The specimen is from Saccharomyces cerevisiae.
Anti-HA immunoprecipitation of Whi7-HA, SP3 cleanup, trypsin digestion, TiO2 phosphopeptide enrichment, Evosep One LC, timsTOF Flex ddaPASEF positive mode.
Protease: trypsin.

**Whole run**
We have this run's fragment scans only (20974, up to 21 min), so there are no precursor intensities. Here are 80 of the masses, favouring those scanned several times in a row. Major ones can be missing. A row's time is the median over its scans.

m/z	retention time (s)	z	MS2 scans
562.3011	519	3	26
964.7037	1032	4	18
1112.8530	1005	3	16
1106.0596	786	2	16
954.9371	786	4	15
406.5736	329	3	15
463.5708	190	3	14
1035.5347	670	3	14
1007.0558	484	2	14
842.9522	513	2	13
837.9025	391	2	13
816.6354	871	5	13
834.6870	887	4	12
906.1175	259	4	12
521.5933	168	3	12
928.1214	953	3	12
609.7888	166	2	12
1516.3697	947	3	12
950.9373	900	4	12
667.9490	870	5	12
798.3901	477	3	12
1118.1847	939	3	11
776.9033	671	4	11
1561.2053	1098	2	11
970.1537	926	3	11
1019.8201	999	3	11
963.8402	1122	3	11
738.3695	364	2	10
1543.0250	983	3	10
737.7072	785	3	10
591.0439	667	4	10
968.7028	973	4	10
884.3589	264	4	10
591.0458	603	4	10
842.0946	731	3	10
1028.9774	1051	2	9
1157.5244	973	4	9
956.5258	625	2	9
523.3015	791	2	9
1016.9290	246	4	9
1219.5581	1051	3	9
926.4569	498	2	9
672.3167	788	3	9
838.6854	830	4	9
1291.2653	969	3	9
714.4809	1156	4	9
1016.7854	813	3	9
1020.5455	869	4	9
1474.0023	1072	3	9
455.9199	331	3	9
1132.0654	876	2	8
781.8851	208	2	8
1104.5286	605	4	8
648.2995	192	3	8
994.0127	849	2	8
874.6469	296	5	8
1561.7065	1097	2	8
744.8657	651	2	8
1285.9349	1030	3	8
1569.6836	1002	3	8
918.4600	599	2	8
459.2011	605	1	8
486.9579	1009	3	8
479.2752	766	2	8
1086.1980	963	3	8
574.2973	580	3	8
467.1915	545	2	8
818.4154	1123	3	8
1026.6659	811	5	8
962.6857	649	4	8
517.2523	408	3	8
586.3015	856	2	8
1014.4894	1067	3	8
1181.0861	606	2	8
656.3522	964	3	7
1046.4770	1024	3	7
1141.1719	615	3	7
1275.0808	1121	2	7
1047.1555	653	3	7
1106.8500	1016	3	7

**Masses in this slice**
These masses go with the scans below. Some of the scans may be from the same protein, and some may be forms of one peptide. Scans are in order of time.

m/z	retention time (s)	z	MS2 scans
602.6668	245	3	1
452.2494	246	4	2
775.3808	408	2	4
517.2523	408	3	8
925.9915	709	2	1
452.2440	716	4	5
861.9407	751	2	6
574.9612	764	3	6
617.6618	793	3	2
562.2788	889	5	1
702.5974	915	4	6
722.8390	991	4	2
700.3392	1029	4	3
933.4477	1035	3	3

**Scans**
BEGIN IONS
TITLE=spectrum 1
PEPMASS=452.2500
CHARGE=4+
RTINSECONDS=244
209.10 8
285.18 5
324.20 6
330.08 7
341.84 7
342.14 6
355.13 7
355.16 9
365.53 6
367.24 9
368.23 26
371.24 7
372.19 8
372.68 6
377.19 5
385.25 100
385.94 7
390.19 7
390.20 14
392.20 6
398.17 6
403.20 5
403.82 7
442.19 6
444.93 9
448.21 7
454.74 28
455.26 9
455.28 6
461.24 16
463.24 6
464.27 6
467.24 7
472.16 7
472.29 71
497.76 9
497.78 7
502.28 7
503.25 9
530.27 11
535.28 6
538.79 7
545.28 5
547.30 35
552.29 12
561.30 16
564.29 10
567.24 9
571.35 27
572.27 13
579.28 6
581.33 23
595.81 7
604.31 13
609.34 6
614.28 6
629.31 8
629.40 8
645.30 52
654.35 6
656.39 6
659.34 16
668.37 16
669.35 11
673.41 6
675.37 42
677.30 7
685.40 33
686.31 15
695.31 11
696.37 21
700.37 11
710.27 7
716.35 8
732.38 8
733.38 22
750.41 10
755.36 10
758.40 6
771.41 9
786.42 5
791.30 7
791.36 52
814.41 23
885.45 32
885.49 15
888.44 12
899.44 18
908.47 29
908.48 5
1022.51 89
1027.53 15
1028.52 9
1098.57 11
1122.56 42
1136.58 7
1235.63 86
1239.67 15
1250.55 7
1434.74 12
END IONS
Matched peaks: y3 +PLR (385.25), y4 +S (472.29), y5 +V (571.35), y6 +N (685.40), b2 +HA (209.10), b8 (908.47), b8++ (454.74), b9 +N (1022.51), b10++ +V (561.30), b11 +N (1235.63), y3-H2O (367.24), y3-NH3 (368.23), y4-NH3 (455.26), y6-NH3 (668.37), b9-NH3++ (503.25), b10-H2O++ (552.29), b12-NH3++ (659.34)
Likeliest peptide: HAKSNRVDNVNVSPLR (0.90)
Source protein: Protein SRL3 (SRL3, P36167)

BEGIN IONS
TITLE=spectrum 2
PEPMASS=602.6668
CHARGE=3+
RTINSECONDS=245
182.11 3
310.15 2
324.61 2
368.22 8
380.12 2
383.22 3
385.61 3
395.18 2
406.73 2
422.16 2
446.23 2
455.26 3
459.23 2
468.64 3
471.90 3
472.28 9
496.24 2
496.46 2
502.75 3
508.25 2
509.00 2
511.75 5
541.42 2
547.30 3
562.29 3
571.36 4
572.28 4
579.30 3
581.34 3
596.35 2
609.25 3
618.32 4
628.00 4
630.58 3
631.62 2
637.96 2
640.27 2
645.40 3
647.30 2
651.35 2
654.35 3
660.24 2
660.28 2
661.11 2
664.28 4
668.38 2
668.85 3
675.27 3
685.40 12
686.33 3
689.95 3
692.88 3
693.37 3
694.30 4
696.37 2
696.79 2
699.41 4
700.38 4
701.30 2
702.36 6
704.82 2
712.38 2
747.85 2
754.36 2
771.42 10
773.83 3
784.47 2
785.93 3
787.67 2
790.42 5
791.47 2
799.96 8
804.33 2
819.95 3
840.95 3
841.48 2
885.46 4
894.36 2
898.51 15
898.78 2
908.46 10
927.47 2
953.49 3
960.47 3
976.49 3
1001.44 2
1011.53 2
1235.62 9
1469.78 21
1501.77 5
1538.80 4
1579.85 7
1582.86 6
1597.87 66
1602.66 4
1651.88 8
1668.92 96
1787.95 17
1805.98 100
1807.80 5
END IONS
Same neutral mass as scan 1, in a different charge state and at about the same time. Recurring here: scan 1's b8, b11, y4, y5 and y6.
Matched peaks: y4 (472.28), y5 +V (571.36), y6 +N (685.40), y7 +V (784.47), y8 +N (898.51), y13 (1469.78), y14 +K (1597.87), y15 +A (1668.92), b8 (908.46), b9++ +N (511.75), b11 +VN (1235.62), b11++ (618.32), y3-NH3 (368.22), y4-NH3 (455.26), y6-NH3 (668.38), y14-H2O (1579.85), y15-NH3 (1651.88), b8-NH3++ (446.23), b9-H2O++ (502.75), b13-H2O++ (702.36), b14-NH3 (1501.77), p (1805.98)
Likeliest peptide: HAKSNRVDNVNVSPLR (0.99)
Source protein: Protein SRL3 (SRL3, P36167)

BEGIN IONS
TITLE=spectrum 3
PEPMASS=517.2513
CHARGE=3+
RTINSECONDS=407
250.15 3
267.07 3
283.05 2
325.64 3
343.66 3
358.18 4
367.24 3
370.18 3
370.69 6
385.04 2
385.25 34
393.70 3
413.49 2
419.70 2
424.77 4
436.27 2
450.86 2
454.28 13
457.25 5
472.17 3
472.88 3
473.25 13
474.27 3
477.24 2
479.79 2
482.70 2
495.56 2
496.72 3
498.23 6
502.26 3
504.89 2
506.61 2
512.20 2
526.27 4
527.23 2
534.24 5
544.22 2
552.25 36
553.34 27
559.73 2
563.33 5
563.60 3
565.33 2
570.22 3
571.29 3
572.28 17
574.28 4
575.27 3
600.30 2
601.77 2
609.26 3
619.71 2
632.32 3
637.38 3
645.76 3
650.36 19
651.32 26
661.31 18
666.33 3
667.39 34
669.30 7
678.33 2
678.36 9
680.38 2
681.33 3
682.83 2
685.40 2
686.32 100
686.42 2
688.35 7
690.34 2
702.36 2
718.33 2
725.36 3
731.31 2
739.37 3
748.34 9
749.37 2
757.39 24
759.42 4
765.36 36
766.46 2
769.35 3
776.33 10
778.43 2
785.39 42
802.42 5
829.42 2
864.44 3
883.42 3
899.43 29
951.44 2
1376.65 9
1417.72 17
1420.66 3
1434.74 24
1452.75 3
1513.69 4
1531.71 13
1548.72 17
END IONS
Matched peaks: y3 +PLR (385.25), y4 +S[Phospho] (552.25), y5 +V (651.32), y6 +N (765.36), y7 +V (864.44), b3 +SNR (358.18), b4 +V (457.25), b5 +D (572.28), b6 +N (686.32), b6++ (343.66), b7 +V (785.39), b8 +N (899.43), y4-H3PO4 (454.28), y4-H2O (534.24), y5-H3PO4 (553.34), y6-H3PO4 (667.39), y6-NH3 (748.34), y7-H3PO4 (766.46), y11-NH3++ (666.33), b6-NH3 (669.30), a7 (757.39), internal VS[Phospho] (267.07)
Likeliest peptide: SNRVDNVNVS[Phospho]PLR (0.99)
Source protein: Protein SRL3 (SRL3, P36167)

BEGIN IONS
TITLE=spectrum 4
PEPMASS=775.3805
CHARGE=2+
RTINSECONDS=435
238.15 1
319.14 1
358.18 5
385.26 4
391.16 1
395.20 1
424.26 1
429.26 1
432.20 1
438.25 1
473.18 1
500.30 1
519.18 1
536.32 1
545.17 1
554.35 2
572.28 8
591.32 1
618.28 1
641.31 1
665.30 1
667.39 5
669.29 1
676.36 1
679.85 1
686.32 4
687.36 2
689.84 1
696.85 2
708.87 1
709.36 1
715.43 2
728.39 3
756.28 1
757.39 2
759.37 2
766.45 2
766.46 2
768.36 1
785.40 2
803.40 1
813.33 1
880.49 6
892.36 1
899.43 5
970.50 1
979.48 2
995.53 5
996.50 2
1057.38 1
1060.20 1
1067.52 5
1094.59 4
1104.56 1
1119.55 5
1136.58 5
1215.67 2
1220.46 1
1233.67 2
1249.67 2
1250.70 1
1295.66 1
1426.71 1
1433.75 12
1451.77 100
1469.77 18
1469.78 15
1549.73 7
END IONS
The same neutral mass as scan 3, in a different charge state and at about the same time. Shared peaks include scan 3's b3, b5, b6, b7, b8 and y3.
Matched peaks: y3 +PLR (385.26), b3 +SNR (358.18), b5 +VD (572.28), b6 +N (686.32), b7 +V (785.40), b8 +N (899.43), y6-H3PO4 (667.39), y7-H3PO4 (766.45), y8-H3PO4 (880.49), y9-H3PO4 (995.53), y10-H3PO4 (1094.59), y11-H3PO4 (1250.70), b6-NH3 (669.29), b7-NH3 (768.36), b10-H3PO4 (1067.52)
Likeliest peptide: SNRVDNVNVS[Phospho]PLR (0.99)
Source protein: Protein SRL3 (SRL3, P36167)

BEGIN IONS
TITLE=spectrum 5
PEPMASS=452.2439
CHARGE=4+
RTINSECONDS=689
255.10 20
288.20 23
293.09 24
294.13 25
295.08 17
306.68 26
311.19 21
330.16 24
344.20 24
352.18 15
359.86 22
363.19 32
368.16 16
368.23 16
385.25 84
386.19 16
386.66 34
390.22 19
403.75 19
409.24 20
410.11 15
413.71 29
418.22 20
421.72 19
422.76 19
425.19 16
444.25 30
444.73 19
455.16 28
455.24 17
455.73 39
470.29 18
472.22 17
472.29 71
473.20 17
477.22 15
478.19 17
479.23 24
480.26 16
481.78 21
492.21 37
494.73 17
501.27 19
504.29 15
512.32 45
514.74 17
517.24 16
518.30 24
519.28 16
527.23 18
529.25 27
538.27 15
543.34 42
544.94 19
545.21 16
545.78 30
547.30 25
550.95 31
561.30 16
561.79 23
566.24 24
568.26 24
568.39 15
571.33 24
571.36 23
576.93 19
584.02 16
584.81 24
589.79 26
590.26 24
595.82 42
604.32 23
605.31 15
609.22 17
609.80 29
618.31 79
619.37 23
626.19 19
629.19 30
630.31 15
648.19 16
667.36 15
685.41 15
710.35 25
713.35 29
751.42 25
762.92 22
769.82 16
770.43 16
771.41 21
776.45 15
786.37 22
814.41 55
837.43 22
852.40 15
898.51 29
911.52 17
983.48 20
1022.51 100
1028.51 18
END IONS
The same precursor as scan 1, but 7 min later. Recurring here: that scan's b9, b10++, y3, y4, y5 and y6.
Matched peaks: y2 +LR (288.20), y3 +P (385.25), y4 +S (472.29), y5 +V (571.36), y6 +N (685.41), y8 +NV (898.51), b5 (538.27), b9 (1022.51), b10++ +V (561.30), b11++ +N (618.31), y3-NH3 (368.23), b11-NH3++ (609.80)
Likeliest peptide: HAKSNRVDNVNVSPLR (0.90)
Source protein: Protein SRL3 (SRL3, P36167)

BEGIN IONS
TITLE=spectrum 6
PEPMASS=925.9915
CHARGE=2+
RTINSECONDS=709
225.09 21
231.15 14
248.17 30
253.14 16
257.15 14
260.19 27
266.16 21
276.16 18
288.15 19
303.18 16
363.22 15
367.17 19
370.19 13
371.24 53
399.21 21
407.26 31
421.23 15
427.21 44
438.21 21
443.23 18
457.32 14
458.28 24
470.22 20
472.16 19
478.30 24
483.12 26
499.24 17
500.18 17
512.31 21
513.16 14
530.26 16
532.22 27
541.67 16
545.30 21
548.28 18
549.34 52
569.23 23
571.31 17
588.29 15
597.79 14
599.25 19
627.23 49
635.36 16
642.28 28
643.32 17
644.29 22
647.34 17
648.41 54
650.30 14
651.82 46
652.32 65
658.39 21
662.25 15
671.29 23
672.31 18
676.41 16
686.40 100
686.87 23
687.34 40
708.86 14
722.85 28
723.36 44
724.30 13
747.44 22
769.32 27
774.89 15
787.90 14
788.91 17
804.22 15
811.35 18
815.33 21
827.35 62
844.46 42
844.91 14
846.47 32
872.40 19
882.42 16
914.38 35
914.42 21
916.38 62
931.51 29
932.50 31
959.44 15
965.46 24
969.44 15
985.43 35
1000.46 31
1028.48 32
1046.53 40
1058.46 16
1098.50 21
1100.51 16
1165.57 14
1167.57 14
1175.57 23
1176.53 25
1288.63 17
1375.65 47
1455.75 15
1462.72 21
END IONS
Matched peaks: y2 +LK (260.19), y3 +F (407.26), y4 +A (478.30), y5 +A (549.34), y6 +H (686.40), y8 +SA (844.46), y9 +S (931.51), y10 +D (1046.53), y11 +E (1175.57), y11++ (588.29), y12 +L (1288.63), y14 +SS (1462.72), b6 (676.41), b11 (1165.57), b12++ +H (651.82), b13++ +A (687.34), b14++ +A (722.85), y14-NH3++ (723.36), b3-H2O (371.24), b4-H2O (458.28), b5-H2O (545.30), b6-H2O (658.39), a2 (248.17), a6 (648.41), internal SAHA (367.17), internal HAAF (427.21), b12++ iso1 (652.32)
Likeliest peptide: KFLSSLEDSSAHAAFLK (0.99)
Source protein: Protein SRL3 (SRL3, P36167)

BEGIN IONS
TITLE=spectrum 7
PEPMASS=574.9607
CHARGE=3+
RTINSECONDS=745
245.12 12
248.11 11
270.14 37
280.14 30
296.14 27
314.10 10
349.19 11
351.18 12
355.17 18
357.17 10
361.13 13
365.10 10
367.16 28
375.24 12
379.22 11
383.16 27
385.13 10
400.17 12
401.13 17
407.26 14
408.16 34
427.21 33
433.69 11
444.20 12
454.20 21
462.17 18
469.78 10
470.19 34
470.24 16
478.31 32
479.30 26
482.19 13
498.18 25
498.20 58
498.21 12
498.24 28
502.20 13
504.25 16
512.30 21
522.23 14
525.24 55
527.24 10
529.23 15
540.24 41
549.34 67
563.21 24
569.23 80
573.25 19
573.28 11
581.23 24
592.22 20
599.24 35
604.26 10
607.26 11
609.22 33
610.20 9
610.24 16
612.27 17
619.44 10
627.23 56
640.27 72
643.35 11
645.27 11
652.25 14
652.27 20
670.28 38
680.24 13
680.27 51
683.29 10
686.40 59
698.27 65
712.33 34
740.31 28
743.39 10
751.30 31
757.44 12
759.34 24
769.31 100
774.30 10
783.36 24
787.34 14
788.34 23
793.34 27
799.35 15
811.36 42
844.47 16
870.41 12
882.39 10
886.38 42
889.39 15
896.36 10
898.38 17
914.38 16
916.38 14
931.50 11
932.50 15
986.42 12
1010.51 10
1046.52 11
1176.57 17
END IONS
Compared with scan 6, this peptide measures about 128.11 Da lighter. Recurring here: that scan's y3, y4, y5, y6, y8, y9 and y10.
Matched peaks: y3 +FLK (407.26), y4 +A (478.31), y5 +A (549.34), y6 +H (686.40), y7 +A (757.44), y7++ (379.22), y8 +S (844.47), y9 +S (931.50), y10 +D (1046.52)
Likeliest peptide: FLSSLEDSSAHAAFLK (0.90)
Source protein: Protein SRL3 (SRL3, P36167)

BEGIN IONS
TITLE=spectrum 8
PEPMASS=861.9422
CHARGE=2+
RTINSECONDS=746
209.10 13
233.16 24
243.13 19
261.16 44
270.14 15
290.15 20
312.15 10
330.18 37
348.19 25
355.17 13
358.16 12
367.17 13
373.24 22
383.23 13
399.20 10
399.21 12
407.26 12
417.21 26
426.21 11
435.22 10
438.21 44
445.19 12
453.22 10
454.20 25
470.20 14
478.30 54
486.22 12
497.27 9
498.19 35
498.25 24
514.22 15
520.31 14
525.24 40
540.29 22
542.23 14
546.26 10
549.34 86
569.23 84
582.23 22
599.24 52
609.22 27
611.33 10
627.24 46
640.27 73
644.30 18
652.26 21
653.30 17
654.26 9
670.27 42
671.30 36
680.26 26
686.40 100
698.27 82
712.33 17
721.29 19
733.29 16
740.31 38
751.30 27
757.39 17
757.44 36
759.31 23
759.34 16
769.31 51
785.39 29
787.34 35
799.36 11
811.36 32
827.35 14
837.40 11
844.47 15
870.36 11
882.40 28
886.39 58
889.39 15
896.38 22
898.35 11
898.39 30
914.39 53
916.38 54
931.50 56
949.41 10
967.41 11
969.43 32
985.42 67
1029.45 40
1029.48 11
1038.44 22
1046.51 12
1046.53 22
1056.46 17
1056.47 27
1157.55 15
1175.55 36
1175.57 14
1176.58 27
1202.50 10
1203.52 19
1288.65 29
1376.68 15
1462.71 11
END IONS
The same neutral mass as scan 7, in a different charge state and at about the same time. Recurring here: scan 7's y3, y4, y5, y6, y7, y8, y9 and y10.
Matched peaks: y3 +FLK (407.26), y4 +A (478.30), y5 +A (549.34), y6 +H (686.40), y7 +A (757.44), y8 +S (844.47), y9 +S (931.50), y10 +D (1046.53), y11 +E (1175.57), y12 +L (1288.65), y14 +SS (1462.71), b2 +FL (261.16), b3 +S (348.19), b4 +S (435.22), y10-NH3 (1029.48), y11-H2O (1157.55), b3-H2O (330.18), b4-H2O (417.21), a2 (233.16), internal AAF (290.15), internal SAHA (367.17)
Likeliest peptide: FLSSLEDSSAHAAFLK (0.99)
Source protein: Protein SRL3 (SRL3, P36167)

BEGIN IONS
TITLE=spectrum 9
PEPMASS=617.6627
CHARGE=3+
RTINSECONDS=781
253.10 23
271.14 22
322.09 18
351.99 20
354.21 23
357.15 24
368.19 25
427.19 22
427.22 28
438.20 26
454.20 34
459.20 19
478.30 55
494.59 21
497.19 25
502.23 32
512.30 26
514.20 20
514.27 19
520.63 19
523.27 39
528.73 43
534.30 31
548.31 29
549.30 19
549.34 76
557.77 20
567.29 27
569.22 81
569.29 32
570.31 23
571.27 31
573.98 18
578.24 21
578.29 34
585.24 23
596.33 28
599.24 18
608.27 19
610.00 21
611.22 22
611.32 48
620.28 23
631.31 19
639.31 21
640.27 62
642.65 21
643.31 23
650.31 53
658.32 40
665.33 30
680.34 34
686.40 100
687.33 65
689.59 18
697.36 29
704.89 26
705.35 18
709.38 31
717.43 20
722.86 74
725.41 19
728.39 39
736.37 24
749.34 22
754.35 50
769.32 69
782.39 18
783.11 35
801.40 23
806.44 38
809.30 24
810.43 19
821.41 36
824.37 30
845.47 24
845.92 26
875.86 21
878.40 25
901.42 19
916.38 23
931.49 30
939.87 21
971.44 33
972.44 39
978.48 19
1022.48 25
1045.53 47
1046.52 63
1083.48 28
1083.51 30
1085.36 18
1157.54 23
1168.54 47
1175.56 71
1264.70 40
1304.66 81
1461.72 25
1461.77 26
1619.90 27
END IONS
Same neutral mass as scan 6, in a different charge state. Recurring here: scan 6's b13++, b14++, y4, y5, y6, y9, y10 and y11.
Matched peaks: y4 (478.30), y5 +A (549.34), y6 +H (686.40), y9 +SSA (931.49), y10 +D (1046.52), y11 +E (1175.56), b13++ (687.33), b14++ +A (722.86), y11-H2O (1157.54), b12-NH3++ (643.31)
Likeliest peptide: KFLSSLEDSSAHAAFLK (0.90)
Source protein: Protein SRL3 (SRL3, P36167)

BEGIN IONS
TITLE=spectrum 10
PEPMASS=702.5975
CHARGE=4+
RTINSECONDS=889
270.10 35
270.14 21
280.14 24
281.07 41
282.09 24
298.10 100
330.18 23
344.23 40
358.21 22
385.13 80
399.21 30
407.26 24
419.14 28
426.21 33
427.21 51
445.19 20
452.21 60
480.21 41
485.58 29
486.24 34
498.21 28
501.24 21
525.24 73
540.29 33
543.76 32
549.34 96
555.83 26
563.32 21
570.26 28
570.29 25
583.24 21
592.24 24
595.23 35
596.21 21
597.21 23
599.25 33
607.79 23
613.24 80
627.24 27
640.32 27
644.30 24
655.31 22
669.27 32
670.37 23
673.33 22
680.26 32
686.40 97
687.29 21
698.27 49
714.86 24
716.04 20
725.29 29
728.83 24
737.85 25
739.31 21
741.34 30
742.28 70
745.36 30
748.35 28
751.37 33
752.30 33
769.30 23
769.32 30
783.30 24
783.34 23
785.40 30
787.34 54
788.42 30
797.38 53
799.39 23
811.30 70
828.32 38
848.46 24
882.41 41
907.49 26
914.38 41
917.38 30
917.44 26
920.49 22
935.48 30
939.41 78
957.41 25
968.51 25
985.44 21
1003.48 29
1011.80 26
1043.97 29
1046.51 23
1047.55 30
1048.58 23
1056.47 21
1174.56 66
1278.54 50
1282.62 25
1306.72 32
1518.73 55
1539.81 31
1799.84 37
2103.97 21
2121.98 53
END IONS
Compared with scan 6, the neutral mass is about 956.39 Da heavier. Recurring here: scan 6's y3, y5, y6 and y10. Moved by the same mass: that scan's b11 to 2121.98 (b19 here).
Matched peaks: y3 +FLK (407.26), y5 +AA (549.34), y6 +H (686.40), y10 (1046.51), b2 +C[Carbamidomethyl]H (298.10), b3 +S (385.13), b4 +L (498.21), b5 +D (613.24), b6 +E (742.28), b8 +SK (957.41), b11++ +KFL (673.33), b17+++ (655.31), b19 +SA (2121.98), b4-H2O (480.21), b5-H2O (595.23), b7-H2O (811.30), b8-H2O (939.41), b10-H2O++ (607.79), b19-H2O (2103.97), a2 (270.10), internal AHA (280.14), internal SKK (344.23), internal EDSS (419.14), internal SLDE (445.19)
Likeliest peptide: C[Carbamidomethyl]HSLDESKKFLSSLEDSSAHAAFLK (0.99)
Source protein: Protein SRL3 (SRL3, P36167)

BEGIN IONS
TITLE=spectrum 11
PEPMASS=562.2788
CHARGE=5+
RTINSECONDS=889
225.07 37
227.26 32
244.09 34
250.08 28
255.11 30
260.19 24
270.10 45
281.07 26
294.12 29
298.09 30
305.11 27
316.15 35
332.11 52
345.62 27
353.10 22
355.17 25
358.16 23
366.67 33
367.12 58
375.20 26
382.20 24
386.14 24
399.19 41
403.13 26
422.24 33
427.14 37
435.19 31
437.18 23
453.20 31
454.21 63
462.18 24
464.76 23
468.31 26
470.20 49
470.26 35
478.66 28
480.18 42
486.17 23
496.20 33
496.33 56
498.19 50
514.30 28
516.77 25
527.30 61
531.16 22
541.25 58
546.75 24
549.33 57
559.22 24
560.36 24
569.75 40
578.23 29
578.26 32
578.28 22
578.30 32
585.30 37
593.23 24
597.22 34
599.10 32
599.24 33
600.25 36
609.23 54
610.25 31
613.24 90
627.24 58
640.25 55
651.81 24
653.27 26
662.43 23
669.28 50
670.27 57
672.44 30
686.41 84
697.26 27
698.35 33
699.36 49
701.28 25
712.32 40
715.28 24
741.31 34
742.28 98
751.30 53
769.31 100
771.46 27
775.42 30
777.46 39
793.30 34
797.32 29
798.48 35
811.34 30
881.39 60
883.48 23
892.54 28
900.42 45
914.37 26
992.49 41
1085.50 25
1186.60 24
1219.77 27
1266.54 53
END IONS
Same neutral mass as scan 10, in a different charge state and at about the same time. Shared peaks include scan 10's b2, b5, b6, y5 and y6.
Matched peaks: y2 +LK (260.19), y5 +AAF (549.33), y6 +H (686.41), b2 +C[Carbamidomethyl]H (298.09), b5 +SLD (613.24), b6 +E (742.28), b9 +SKK (1085.50), b3-H2O (367.12), b8-H2O++ (470.20), a2 (270.10)
Likeliest peptide: C[Carbamidomethyl]HSLDESKKFLSSLEDSSAHAAFLK (0.90)
Source protein: Protein SRL3 (SRL3, P36167)

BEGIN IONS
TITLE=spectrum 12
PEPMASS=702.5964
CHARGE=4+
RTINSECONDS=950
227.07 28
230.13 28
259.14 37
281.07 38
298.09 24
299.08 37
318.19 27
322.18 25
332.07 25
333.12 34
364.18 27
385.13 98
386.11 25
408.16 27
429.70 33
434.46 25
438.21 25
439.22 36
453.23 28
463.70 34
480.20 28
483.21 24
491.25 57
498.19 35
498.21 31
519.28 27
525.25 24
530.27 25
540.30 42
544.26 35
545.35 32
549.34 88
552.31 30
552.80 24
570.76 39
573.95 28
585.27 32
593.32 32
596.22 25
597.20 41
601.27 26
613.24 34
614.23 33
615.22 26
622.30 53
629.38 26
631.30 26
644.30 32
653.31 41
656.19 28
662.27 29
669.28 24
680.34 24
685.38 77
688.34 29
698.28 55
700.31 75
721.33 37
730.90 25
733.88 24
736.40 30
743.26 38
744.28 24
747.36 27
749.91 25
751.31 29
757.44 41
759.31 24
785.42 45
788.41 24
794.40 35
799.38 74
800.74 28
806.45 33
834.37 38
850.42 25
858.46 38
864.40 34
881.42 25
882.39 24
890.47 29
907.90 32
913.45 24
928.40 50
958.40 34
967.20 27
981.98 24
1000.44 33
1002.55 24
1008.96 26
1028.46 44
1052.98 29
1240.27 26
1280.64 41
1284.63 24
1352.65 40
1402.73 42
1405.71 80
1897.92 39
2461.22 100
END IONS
The same precursor as scan 10. The peaks in common include scan 10's b3, b4, b5 and y5.
Matched peaks: y5 (549.34), y7 +AH (757.44), y13++ (688.34), y15++ +LS (788.41), b3 +C[Carbamidomethyl]HS (385.13), b4 +L (498.21), b5 +D (613.24), b15++ (881.42), b4-H2O (480.20), b19-NH3++ (1052.98)
Likeliest peptide: C[Carbamidomethyl]HSLDESKKFLSSLEDSSAHAAFLK (0.90)
Source protein: Protein SRL3 (SRL3, P36167)

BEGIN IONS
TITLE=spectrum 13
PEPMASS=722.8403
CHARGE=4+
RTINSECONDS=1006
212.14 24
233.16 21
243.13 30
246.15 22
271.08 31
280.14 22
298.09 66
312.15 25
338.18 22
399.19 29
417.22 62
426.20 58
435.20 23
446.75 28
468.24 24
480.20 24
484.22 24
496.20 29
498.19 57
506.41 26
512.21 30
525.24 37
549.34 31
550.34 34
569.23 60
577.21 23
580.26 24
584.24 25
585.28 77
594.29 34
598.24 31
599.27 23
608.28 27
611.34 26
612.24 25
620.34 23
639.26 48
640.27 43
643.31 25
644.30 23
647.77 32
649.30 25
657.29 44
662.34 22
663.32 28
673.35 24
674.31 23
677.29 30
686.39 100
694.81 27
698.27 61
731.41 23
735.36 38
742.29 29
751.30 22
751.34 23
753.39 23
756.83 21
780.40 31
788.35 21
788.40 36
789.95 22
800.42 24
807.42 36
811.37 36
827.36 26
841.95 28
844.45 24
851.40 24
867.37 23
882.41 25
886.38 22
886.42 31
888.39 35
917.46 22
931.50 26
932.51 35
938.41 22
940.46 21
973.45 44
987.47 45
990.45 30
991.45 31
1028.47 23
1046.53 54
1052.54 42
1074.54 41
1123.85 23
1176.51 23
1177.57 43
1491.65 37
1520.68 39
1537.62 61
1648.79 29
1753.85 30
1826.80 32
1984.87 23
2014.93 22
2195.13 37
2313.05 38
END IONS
Matched peaks: y5 (549.34), y6 +H (686.39), y8 +SA (844.45), y9 +S (931.50), y10 +D (1046.53), y15++ (788.40), y20 (2195.13), b2 +C[Carbamidomethyl]H (298.09), b12++ (756.83), y17-NH3++ (917.46), b4-H3PO4 (480.20), b10-H2O++ (647.77), b13-H3PO4++ (751.34), b17-H3PO4++ (973.45), y5 iso1 (550.34), y9 iso1 (932.51)
Likeliest peptide: C[Carbamidomethyl]HS[Phospho]LDESKKFLSSLEDSSAHAAFLK isolated at M+1 (0.70) / C[Carbamidomethyl]HSLDES[Phospho]KKFLSSLEDSSAHAAFLK isolated at M+1 (0.20)
The site of the modification is ambiguous.
Source protein: Protein SRL3 (SRL3, P36167)

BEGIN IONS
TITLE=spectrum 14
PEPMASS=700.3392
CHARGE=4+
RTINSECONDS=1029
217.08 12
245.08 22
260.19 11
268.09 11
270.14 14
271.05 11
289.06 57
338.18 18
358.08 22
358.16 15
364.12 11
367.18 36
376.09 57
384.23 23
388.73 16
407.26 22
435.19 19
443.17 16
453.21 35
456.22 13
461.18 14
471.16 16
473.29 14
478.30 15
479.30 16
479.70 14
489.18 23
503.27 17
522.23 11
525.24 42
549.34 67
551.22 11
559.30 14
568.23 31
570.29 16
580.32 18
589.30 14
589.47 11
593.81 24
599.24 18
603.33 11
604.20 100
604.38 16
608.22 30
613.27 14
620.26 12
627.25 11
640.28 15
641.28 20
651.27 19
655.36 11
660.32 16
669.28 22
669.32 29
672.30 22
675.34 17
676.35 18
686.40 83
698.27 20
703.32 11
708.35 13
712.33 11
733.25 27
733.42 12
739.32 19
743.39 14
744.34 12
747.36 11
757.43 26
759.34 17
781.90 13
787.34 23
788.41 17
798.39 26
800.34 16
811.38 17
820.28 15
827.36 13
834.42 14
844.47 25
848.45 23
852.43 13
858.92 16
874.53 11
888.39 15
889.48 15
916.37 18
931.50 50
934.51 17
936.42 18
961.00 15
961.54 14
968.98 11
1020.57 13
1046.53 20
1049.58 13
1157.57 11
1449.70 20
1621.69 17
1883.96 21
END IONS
Relative to scan 12, the neutral mass is about 9.03 Da lighter. The peaks in common include scan 12's y5 and y7. Moved by the same mass: scan 12's b3 to 376.09, b4 to 489.18, b5 to 604.20.
Matched peaks: y3 +FLK (407.26), y4 +A (478.30), y5 +A (549.34), y6 +H (686.40), y7 +A (757.43), y8 +S (844.47), y9 +S (931.50), y10 +D (1046.53), b2 +C[Trioxidation]H (289.06), b3 +S (376.09), b4 +L (489.18), b5 +D (604.20), b6 +E (733.25), b7 +S (820.28), b12++ (712.33), y11-H2O (1157.57), b2-H2O (271.05), b3-H2O (358.08), b4-H2O (471.16), b12-H2O++ (703.32), a4 (461.18), internal LDE (358.16), internal HSLD (453.21)
Likeliest peptide: C[Trioxidation]HSLDESKKFLSSLEDSSAHAAFLK (0.90)
Source protein: Protein SRL3 (SRL3, P36167)

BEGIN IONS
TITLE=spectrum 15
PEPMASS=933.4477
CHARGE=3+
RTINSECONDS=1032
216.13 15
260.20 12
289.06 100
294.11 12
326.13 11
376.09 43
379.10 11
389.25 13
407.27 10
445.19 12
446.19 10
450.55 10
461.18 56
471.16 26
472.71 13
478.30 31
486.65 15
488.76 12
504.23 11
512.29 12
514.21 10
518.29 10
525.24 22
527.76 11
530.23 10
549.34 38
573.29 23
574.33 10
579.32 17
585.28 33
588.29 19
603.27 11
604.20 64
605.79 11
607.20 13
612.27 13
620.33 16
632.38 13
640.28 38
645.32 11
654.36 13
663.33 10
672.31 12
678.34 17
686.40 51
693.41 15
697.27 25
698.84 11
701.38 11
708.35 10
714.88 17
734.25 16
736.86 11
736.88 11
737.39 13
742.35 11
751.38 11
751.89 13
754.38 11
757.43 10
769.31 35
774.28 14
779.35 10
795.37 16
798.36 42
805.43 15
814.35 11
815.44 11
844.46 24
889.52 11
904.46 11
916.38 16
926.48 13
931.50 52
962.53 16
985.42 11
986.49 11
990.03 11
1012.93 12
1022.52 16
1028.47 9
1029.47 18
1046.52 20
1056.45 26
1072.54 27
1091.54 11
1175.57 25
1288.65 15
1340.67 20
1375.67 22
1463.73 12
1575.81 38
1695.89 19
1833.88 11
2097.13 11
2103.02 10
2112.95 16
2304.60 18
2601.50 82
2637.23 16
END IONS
Same neutral mass as scan 14, at another charge and at about the same time. Shared peaks include that scan's y3, y4, y5, y6, y7, y8, y9 and y10.
Matched peaks: y2 +LK (260.20), y3 +F (407.27), y4 +A (478.30), y5 +A (549.34), y6 +H (686.40), y7 +A (757.43), y8 +S (844.46), y9 +S (931.50), y10 +D (1046.52), y11 +E (1175.57), y11++ (588.29), y12 +L (1288.65), y13 +S (1375.67), y15 +LS (1575.81), y18++ +KKF (990.03), b2 +C[Trioxidation]H (289.06), b3 +S (376.09), b5 +LD (604.20), b10++ (612.27), b19 (2112.95), y3-H2O (389.25), b4-H2O (471.16), b9-NH3++ (530.23), b10-H2O++ (603.27), b18-NH3++ (1012.93), internal SLDE (445.19)
Likeliest peptide: C[Trioxidation]HSLDESKKFLSSLEDSSAHAAFLK (0.85)
Source protein: Protein SRL3 (SRL3, P36167)

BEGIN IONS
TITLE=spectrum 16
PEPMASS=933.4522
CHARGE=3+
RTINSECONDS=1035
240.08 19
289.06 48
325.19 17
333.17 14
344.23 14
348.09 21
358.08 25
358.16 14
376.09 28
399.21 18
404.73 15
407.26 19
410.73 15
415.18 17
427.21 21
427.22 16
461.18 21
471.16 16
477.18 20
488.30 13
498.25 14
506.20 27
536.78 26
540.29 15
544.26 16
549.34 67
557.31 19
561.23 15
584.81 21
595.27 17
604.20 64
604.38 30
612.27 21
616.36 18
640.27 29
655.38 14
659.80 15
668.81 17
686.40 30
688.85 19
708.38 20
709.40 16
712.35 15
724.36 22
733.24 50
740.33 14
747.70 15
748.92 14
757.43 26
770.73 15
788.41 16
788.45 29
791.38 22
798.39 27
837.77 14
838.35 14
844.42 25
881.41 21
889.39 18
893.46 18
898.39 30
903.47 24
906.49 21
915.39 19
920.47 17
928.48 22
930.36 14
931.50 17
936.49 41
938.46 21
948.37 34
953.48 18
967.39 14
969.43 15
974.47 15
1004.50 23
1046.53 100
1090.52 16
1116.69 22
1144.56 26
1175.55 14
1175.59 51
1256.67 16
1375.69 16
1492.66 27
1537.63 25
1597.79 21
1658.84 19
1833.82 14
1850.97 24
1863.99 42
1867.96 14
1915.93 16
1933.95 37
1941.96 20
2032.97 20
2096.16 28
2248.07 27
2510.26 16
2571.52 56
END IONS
Same neutral mass as scan 14, at another charge and at about the same time. The peaks in common include that scan's b5, b6, y3, y5, y6, y7, y9 and y10.
Matched peaks: y3 +FLK (407.26), y5 +AA (549.34), y6 +H (686.40), y7 +A (757.43), y9 +SS (931.50), y10 +D (1046.53), y11 +E (1175.59), y13 +SL (1375.69), y15++ +LS (788.41), y17 +KF (1850.97), y23 (2510.26), b2 +C[Trioxidation]H (289.06), b3 +S (376.09), b5 +LD (604.20), b6 +E (733.24), b8 +SK (948.37), b10++ +KF (612.27), b11++ +L (668.81), b3-H2O (358.08), b4-H2O (471.16), b8-H2O (930.36), b11-H2O++ (659.80), b13-H2O (1492.66), b17-NH3++ (969.43), internal SKK (344.23)
Likeliest peptide: C[Trioxidation]HSLDESKKFLSSLEDSSAHAAFLK (0.85)
Source protein: Protein SRL3 (SRL3, P36167)

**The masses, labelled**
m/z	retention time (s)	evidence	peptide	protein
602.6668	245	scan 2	HAKSNRVDNVNVSPLR	SRL3
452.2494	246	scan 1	HAKSNRVDNVNVSPLR	SRL3
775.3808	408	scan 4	SNRVDNVNVS[Phospho]PLR	SRL3
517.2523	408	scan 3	SNRVDNVNVS[Phospho]PLR	SRL3
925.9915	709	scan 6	KFLSSLEDSSAHAAFLK	SRL3
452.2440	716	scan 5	HAKSNRVDNVNVSPLR	SRL3
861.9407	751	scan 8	FLSSLEDSSAHAAFLK	SRL3
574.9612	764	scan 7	FLSSLEDSSAHAAFLK	SRL3
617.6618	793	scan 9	KFLSSLEDSSAHAAFLK	SRL3
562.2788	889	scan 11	C[Carbamidomethyl]HSLDESKKFLSSLEDSSAHAAFLK	SRL3
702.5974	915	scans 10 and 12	C[Carbamidomethyl]HSLDESKKFLSSLEDSSAHAAFLK	SRL3
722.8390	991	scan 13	C[Carbamidomethyl]HS[Phospho]LDESKKFLSSLEDSSAHAAFLK isolated at M+1 (site uncertain)	SRL3
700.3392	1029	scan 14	C[Trioxidation]HSLDESKKFLSSLEDSSAHAAFLK	SRL3
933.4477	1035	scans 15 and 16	C[Trioxidation]HSLDESKKFLSSLEDSSAHAAFLK	SRL3

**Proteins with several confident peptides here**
- Scans 1, 2, 3, 4, 5, 6, 7, 8, 9, 10, 11, 12, 13, 14, 15 and 16: 5 peptides of Protein SRL3 (SRL3, P36167). These scans cover residues 170-194 and 200-215 of its 246 residues.